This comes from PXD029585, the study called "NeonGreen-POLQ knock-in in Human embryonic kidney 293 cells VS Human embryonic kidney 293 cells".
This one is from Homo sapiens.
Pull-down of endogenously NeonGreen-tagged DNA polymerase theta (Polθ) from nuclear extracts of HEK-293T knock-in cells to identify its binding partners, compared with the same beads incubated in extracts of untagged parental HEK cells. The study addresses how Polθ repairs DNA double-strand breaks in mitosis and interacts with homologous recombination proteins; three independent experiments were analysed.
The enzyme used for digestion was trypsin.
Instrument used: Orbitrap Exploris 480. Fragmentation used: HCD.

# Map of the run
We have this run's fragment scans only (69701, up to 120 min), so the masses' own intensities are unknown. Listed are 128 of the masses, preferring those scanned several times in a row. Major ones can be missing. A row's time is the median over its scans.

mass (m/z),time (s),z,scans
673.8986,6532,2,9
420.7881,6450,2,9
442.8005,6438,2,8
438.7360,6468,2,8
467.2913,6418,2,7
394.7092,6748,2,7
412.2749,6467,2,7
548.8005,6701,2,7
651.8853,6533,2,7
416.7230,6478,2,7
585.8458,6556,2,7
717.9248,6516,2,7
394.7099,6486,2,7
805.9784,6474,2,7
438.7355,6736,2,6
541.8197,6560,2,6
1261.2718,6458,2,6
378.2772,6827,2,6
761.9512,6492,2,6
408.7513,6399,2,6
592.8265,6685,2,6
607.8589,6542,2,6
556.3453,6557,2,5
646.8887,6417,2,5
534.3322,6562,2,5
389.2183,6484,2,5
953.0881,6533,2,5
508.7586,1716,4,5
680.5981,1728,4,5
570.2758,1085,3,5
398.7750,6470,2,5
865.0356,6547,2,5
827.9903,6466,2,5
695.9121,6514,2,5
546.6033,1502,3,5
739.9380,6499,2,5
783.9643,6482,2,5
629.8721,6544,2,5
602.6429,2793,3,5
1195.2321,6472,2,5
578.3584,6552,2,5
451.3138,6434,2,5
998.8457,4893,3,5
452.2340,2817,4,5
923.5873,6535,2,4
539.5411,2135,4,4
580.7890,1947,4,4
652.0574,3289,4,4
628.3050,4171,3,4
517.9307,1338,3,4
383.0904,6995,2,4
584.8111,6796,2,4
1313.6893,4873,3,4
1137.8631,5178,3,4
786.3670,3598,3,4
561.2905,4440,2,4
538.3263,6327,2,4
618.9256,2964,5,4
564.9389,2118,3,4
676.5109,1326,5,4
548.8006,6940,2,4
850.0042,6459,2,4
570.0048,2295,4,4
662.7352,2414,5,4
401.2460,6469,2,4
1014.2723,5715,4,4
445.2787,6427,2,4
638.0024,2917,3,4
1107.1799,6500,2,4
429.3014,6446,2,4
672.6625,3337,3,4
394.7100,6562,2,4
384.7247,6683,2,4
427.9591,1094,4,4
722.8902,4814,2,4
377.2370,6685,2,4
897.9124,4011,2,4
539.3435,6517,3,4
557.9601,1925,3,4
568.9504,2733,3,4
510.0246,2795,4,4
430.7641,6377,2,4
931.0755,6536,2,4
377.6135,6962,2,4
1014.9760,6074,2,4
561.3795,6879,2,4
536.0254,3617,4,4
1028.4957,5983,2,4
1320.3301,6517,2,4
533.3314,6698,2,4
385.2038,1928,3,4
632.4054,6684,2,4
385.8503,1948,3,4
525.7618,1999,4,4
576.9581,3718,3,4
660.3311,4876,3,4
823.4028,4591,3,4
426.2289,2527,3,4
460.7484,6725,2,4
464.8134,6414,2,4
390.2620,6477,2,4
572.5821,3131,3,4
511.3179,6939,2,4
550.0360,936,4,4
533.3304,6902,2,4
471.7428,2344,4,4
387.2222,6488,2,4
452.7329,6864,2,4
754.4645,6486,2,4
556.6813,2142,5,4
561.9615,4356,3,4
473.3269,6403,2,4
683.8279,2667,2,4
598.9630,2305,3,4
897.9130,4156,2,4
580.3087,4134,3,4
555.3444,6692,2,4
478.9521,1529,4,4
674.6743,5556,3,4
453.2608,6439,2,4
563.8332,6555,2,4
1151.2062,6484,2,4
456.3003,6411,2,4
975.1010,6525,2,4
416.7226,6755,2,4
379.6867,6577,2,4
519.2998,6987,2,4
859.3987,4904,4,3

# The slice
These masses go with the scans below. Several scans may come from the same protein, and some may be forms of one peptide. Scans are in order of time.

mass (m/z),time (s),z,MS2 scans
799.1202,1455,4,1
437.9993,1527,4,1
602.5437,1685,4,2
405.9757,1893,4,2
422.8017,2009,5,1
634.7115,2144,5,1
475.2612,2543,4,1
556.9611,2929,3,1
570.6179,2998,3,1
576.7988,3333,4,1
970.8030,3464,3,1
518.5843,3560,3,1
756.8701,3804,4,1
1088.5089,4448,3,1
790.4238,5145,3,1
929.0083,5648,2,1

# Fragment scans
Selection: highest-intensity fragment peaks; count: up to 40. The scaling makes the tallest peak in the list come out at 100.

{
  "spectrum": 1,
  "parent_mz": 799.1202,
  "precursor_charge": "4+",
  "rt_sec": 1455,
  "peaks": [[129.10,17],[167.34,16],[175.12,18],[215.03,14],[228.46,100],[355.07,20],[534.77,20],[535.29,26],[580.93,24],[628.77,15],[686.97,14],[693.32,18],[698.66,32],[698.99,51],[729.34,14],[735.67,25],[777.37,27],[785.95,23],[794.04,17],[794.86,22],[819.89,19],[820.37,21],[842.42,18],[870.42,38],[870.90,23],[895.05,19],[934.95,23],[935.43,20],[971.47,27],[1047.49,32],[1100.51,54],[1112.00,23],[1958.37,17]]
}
Fragment annotation: {"175.12": "y1", "534.77": "y8^2", "819.89": "y14^2", "870.42": "y15^2", "1047.49": "y18^2", "698.66": "y18^3", "1112.00": "y19^2", "729.34": "b7", "842.42": "b8", "971.47": "b9", "1100.51": "b10", "794.86": "parent-NH3^4", "698.99": "y18^3 M+1"}
Match: ARPMEGSLEEPQETSHSGSDKEHRDVER
Chance of being right: 0.90
Alternatives: none

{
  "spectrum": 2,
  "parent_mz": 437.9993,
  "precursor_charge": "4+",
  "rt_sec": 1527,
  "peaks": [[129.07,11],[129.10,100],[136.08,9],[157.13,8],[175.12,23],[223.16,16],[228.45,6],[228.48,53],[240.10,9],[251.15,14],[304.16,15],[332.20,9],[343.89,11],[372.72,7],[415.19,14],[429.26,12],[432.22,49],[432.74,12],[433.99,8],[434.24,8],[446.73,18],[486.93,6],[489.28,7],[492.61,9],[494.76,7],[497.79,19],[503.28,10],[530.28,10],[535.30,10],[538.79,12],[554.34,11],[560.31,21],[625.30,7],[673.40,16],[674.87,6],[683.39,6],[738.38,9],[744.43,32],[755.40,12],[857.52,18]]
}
Fragment annotation: {"175.12": "y1", "304.16": "y2", "432.22": "y3", "560.31": "y4", "673.40": "y5", "744.43": "y6", "372.72": "y6^2", "857.52": "y7", "429.26": "y7^2", "497.79": "y8^2", "332.20": "y8^3", "554.34": "y9^2", "755.40": "b6", "446.73": "b7^2", "503.28": "b8^2", "538.79": "b9^2", "415.19": "y3-NH3", "489.28": "y8-NH3^2", "625.30": "b5-NH3", "738.38": "b6-NH3", "494.76": "b8-NH3^2", "530.28": "b9-NH3^2", "223.16": "internal LH-CO", "251.15": "internal LH"}
Match: KQQQELHLALKQER
Chance of being right: 0.99
Alternatives: none

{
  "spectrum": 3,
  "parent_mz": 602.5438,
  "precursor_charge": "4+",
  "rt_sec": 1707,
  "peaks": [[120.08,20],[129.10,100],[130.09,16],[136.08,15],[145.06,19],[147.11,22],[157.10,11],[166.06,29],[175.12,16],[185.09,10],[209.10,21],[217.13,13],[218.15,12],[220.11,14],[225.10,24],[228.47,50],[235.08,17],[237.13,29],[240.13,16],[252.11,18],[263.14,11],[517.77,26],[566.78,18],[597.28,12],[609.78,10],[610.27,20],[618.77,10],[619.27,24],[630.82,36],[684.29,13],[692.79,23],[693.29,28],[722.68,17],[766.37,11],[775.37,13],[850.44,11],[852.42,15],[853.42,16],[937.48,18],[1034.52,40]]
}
Fragment annotation: {"147.11": "y1", "218.15": "y2", "850.44": "y7", "937.48": "y8", "1034.52": "y9", "517.77": "y9^2", "775.37": "y13^2", "722.68": "y19^3", "145.06": "b2", "129.10": "y1-H2O", "130.09": "y1-NH3", "766.37": "y13-H2O^2", "610.27": "b12-NH3^2", "120.08": "Imm-F", "136.08": "Imm-Y"}
Match: SGPSAHAHLYSQHPSFQTQQAK
Chance of being right: 0.90
Alternatives: none

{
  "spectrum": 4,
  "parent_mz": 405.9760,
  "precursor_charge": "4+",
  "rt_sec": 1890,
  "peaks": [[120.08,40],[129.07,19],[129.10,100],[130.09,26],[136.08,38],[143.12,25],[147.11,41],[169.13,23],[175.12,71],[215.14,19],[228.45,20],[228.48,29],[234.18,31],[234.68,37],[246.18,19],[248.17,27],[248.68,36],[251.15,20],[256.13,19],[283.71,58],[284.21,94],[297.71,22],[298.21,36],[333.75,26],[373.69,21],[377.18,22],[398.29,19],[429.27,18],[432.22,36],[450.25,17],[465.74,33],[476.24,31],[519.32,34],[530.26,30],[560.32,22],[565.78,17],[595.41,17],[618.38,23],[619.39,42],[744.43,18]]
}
Compared with scan 2, the neutral mass is about 128.09 Da lighter. The peaks in common include scan 2's y1, y3, y4, y6 and y7^2.
Fragment annotation: {"175.12": "y1", "432.22": "y3", "560.32": "y4", "744.43": "y6", "429.27": "y7^2", "373.69": "b6-H2O^2", "465.74": "b8-H2O^2"}
Match: QQQELHLALKQER
Chance of being right: 0.90
Alternatives: none

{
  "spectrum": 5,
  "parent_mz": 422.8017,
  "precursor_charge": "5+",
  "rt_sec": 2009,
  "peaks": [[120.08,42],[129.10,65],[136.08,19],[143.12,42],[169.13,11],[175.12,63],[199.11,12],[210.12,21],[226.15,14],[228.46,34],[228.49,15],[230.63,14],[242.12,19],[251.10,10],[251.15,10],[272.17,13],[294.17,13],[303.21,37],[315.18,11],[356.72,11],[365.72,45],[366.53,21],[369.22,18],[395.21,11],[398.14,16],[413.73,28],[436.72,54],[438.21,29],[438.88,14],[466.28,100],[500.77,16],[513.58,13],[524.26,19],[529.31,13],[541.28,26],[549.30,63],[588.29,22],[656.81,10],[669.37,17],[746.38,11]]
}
Fragment annotation: {"175.12": "y1", "272.17": "y2", "369.22": "y3", "466.28": "y4", "251.10": "b2", "398.14": "b3", "120.08": "Imm-F", "136.08": "Imm-Y"}
Match: SYM[+15.9949]IPENEFHHKDPPPR
Chance of being right: 0.90
Alternatives: none

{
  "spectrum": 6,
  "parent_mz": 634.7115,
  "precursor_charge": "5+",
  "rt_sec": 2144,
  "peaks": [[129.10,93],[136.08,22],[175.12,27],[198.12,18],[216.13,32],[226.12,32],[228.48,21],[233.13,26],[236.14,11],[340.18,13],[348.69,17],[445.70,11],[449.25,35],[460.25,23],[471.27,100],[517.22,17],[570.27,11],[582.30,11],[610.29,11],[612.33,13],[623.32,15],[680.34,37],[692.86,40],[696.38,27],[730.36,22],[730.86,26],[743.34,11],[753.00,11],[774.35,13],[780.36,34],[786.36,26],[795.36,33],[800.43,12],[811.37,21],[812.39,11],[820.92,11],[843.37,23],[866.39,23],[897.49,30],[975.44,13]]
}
Fragment annotation: {"175.12": "y1", "471.27": "y4", "236.14": "y4^2", "696.38": "y6", "348.69": "y6^2", "582.30": "y5-NH3", "340.18": "y6-NH3^2"}
Match: EQAGRGPNQSHGIGTASWNHSTTVPQPQAR
Chance of being right: 0.60
Alternatives: something else 0.40

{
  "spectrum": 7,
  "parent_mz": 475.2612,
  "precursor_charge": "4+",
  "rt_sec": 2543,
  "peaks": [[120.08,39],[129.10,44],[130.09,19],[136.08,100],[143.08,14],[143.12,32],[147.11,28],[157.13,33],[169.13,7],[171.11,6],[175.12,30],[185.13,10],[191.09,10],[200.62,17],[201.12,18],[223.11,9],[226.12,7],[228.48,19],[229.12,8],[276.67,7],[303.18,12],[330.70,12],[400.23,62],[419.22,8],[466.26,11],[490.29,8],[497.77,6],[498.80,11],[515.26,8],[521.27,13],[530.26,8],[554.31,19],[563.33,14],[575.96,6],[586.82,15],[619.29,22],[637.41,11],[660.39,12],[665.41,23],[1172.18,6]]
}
Fragment annotation: {"175.12": "y1", "303.18": "y3", "400.23": "y4", "200.62": "y4^2", "515.26": "y5", "185.13": "b2", "490.29": "b9^2", "554.31": "b10^2", "157.13": "a2", "226.12": "internal PGA", "136.08": "Imm-Y"}
Match: LANKDRPALQLYDPGAR
Chance of being right: 0.90
Alternatives: none

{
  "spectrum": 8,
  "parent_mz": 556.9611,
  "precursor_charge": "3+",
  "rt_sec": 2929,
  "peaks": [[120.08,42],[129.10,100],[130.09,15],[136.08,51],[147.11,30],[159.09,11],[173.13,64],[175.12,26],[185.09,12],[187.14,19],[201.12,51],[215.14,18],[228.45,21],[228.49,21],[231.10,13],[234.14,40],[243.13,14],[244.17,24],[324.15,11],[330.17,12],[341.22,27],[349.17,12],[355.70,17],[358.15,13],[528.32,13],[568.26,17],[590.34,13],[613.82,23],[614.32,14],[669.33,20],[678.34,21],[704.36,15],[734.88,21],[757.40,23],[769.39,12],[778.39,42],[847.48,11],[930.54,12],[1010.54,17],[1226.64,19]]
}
Fragment annotation: {"147.11": "y1", "234.14": "y2", "349.17": "y3", "847.48": "y7", "1010.54": "y8", "1226.64": "y10", "613.82": "y10^2", "678.34": "y11^2", "734.88": "y12^2", "778.39": "y13^2", "201.12": "b2", "129.10": "y1-H2O", "130.09": "y1-NH3", "669.33": "y11-H2O^2", "769.39": "y13-H2O^2", "173.13": "a2", "215.14": "internal LE-CO", "243.13": "internal LE", "136.08": "Imm-Y"}
Match: ISLESEYEKIKDSK
Chance of being right: 0.99
Alternatives: none

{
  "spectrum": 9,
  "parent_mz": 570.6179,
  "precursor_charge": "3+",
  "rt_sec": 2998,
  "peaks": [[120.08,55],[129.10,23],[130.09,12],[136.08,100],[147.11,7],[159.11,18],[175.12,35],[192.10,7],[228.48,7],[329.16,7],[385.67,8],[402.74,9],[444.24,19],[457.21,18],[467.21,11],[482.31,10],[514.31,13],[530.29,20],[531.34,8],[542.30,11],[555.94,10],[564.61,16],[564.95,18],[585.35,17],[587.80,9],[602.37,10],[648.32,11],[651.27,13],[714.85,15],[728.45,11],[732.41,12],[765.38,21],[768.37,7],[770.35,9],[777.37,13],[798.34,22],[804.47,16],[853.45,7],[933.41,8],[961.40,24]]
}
Fragment annotation: {"175.12": "y1", "531.34": "y4", "602.37": "y5", "530.29": "y8^2", "587.80": "y9^2", "444.24": "y10^3", "651.27": "b5", "798.34": "b6", "961.40": "b7", "768.37": "b12^2", "514.31": "y4-NH3", "585.35": "y5-NH3", "732.41": "y6-NH3", "714.85": "y11-NH3^2", "765.38": "y12-NH3^2", "770.35": "a6", "933.41": "a7", "564.61": "parent-H2O^3", "564.95": "parent-NH3^3", "120.08": "Imm-F", "136.08": "Imm-Y"}
Match: YTDRDFYFASIRR
Chance of being right: 0.99
Alternatives: none

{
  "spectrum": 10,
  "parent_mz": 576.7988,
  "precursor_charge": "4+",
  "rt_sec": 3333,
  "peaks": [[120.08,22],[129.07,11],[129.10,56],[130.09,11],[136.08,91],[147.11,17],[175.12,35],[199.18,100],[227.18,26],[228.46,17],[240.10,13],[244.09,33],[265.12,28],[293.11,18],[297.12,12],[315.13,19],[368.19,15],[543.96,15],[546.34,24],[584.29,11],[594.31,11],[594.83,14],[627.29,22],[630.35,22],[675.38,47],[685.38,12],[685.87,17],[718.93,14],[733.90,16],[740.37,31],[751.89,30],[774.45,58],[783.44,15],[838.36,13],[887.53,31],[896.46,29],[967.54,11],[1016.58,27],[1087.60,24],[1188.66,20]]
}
Fragment annotation: {"147.11": "y1", "685.38": "y12^2", "733.90": "y13^2", "594.31": "b5", "129.10": "y1-H2O", "130.09": "y1-NH3"}
Match: GPRPWEDPDLLQGRNPESLK
Chance of being right: 0.60
Alternatives: something else 0.40

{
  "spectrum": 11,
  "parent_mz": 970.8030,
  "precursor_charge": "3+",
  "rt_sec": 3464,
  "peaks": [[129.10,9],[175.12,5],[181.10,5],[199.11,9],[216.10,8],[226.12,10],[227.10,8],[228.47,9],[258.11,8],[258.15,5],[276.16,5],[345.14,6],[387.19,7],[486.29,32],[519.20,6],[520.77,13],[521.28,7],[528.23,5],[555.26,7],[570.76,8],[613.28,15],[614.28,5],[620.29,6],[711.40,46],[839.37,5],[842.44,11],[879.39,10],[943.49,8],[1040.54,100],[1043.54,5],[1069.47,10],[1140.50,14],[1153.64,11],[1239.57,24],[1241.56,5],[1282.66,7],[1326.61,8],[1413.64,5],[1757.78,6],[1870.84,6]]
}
Fragment annotation: {"276.16": "y2", "486.29": "y4", "711.40": "y6", "842.44": "y7", "943.49": "y8", "1040.54": "y9", "520.77": "y9^2", "1153.64": "y10", "1282.66": "y11", "258.15": "b2", "387.19": "b3", "613.28": "b5", "839.37": "b7", "1069.47": "b9", "1140.50": "b10", "570.76": "b10^2", "1239.57": "b11", "620.29": "b11^2", "1326.61": "b12", "1413.64": "b13", "1757.78": "b16", "879.39": "b16^2", "1870.84": "b17", "129.10": "y1-H2O", "181.10": "internal PT-H2O", "199.11": "internal PT", "216.10": "internal SQ", "226.12": "internal PQ", "227.10": "internal EP", "258.11": "internal QE", "345.14": "internal SQE", "528.23": "internal PETEA", "555.26": "internal PTMPQ"}
Match: KEEPEPETEAVSSSQEIPTMPQPIEK
Chance of being right: 0.99
Alternatives: none

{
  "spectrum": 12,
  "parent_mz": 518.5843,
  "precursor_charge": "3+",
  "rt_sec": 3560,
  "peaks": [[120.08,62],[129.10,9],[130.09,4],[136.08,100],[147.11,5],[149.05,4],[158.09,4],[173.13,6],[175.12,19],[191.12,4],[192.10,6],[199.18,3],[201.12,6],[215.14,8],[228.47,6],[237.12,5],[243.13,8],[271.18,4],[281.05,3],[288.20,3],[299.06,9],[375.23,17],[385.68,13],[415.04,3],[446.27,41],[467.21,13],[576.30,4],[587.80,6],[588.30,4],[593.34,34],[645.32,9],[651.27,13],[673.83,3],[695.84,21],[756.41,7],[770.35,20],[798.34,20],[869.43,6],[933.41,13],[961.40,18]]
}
Against scan 9, this peptide measures about 156.10 Da lighter. The peaks in common include scan 9's b5, b6, b7 and y1. Moved by the same mass: scan 9's y4 to 375.23 (y3 here), y5 to 446.27 (y4 here).
Fragment annotation: {"175.12": "y1", "288.20": "y2", "375.23": "y3", "446.27": "y4", "593.34": "y5", "756.41": "y6", "587.80": "y9^2", "645.32": "y10^2", "695.84": "y11^2", "651.27": "b5", "798.34": "b6", "961.40": "b7", "158.09": "y1-NH3", "271.18": "y2-NH3", "237.12": "a2", "770.35": "a6", "933.41": "a7", "173.13": "internal SI-CO", "201.12": "internal SI", "120.08": "Imm-F", "136.08": "Imm-Y"}
Match: YTDRDFYFASIR
Chance of being right: 0.99
Alternatives: none

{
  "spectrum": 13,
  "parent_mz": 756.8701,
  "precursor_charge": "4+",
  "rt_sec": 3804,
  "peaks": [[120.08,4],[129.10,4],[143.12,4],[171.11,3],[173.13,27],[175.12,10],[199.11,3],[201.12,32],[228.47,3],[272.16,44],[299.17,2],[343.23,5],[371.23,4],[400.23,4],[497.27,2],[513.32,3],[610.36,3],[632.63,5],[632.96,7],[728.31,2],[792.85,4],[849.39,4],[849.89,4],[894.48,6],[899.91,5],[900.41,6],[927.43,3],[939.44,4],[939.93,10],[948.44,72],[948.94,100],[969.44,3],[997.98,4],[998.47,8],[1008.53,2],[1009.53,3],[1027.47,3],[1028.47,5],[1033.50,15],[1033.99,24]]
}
Fragment annotation: {"175.12": "y1", "400.23": "y3", "513.32": "y4", "894.48": "y15^2", "927.43": "b17-H2O^2", "120.08": "Imm-F"}
Match: CAMCDTVFTHKPLLSSHFDQHLLPQR
Chance of being right: 0.60
Alternatives: something else 0.40

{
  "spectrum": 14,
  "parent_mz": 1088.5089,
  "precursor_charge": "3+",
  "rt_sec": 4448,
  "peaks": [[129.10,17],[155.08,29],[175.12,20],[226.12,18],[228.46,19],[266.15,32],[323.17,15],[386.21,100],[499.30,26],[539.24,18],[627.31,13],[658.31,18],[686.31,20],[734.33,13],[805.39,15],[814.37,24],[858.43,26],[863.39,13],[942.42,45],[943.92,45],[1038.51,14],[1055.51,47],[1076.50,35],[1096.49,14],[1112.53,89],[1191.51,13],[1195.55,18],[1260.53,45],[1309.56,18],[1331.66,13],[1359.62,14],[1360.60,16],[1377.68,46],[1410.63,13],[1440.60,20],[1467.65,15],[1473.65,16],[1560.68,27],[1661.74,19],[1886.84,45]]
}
Fragment annotation: {"175.12": "y1", "386.21": "y3", "499.30": "y4", "1260.53": "y11", "1359.62": "y12", "1473.65": "y13", "1560.68": "y14", "1661.74": "y15", "1886.84": "y18", "943.92": "y18^2", "1076.50": "y21^2", "539.24": "b6", "686.31": "b7", "814.37": "b8", "942.42": "b9", "1055.51": "b10", "1112.53": "b11", "1377.68": "b14", "1195.55": "b25^2", "1096.49": "y22-NH3^2", "658.31": "a7", "155.08": "internal GP", "226.12": "internal APG", "266.15": "internal PPA", "323.17": "internal GPPA"}
Match: AGMAAHFQQLGPPAPGATSNVCPT[-18.0106]CPMM[+15.9949]LPNR
Chance of being right: 0.40
Alternatives: AGMAAHFQQLGPPAPGATSNVCPT[-18.0106]CPM[+15.9949]MLPNR 0.35; AGMAAHFQQLGPPAPGATSNVCP[+15.9949]T[-18.0106]CPMMLPNR 0.10; something else 0.15
The doubt is over which residue is modified.

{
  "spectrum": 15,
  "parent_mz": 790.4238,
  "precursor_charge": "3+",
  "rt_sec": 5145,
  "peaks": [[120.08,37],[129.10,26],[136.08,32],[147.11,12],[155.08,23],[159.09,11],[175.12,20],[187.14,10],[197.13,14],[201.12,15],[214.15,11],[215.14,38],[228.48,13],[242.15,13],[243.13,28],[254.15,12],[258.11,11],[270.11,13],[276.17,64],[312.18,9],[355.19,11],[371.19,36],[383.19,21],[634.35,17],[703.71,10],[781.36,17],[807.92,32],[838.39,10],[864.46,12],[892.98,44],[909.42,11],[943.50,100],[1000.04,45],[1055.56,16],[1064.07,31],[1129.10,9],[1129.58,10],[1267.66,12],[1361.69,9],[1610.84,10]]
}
Fragment annotation: {"175.12": "y1", "276.17": "y2", "781.36": "y6", "909.42": "y7", "1361.69": "y11", "807.92": "y13^2", "864.46": "y14^2", "892.98": "y15^2", "943.50": "y16^2", "1000.04": "y17^2", "1064.07": "y18^2", "243.13": "b2", "371.19": "b3", "1055.56": "y18-NH3^2", "215.14": "a2", "214.15": "internal QI-CO", "242.15": "internal QI", "258.11": "internal EQ", "120.08": "Imm-F", "159.09": "Imm-W"}
Match: LEQITGLPRPEIIQWFGDTR
Chance of being right: 0.99
Alternatives: none

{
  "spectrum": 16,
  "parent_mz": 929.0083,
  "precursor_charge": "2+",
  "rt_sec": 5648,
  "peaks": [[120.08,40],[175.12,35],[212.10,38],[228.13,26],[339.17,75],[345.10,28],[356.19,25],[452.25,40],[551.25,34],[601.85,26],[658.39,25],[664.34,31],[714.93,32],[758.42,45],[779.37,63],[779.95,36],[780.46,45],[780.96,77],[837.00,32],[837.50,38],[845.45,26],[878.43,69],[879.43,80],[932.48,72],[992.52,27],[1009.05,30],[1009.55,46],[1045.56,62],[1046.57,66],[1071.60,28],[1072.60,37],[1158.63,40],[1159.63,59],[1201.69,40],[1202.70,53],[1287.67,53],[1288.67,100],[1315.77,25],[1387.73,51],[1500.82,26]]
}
Fragment annotation: none made
Match: unknown

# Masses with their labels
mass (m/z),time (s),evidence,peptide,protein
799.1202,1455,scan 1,ARPMEGSLEEPQETSHSGSDKEHRDVER,UPF3A
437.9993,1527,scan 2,KQQQELHLALKQER,RRP36
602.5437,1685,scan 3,SGPSAHAHLYSQHPSFQTQQAK,ZNF687
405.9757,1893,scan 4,QQQELHLALKQER,RRP36
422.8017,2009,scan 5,SYM[+15.9949]IPENEFHHKDPPPR,THOC2
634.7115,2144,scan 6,EQAGRGPNQSHGIGTASWNHSTTVPQPQAR (uncertain),"HOMEZ, if the peptide is right"
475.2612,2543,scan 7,LANKDRPALQLYDPGAR,UPF3A
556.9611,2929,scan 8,ISLESEYEKIKDSK,COX16
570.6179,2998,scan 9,YTDRDFYFASIRR,MIEF1
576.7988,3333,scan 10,GPRPWEDPDLLQGRNPESLK (uncertain),"COX16, if the peptide is right"
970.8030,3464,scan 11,KEEPEPETEAVSSSQEIPTMPQPIEK,ZMYND11
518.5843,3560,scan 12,YTDRDFYFASIR,MIEF1
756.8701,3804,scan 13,CAMCDTVFTHKPLLSSHFDQHLLPQR (uncertain),"ZNF687, if the peptide is right"
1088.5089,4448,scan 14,AGMAAHFQQLGPPAPGATSNVCPT[-18.0106]CPMM[+15.9949]LPNR (site uncertain),ZNF687
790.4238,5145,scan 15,LEQITGLPRPEIIQWFGDTR,HOMEZ
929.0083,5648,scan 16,unlabelled,-

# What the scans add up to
- Scans 1 and 7: 2 peptides of Regulator of nonsense transcripts 3A (UPF3A, Q9H1J1). These scans cover residues 323-350 and 431-447 of its 476 residues.
- Scans 2 and 4: 2 peptides of Ribosomal RNA processing protein 36 homolog (RRP36, Q96EU6). These scans cover residues 186-199 of its 259 residues.
- Scans 3 and 14: 2 peptides of Zinc finger protein 687 (ZNF687, Q8N1G0). These scans cover residues 686-717 and 803-824 of its 1237 residues. Scan 13 may belong here too.
- Scans 9 and 12: 2 peptides of Mitochondrial ribosome and complex I assembly factor AltMIEF1 (MIEF1, L0R8F8). These scans cover residues 25-37 of its 70 residues.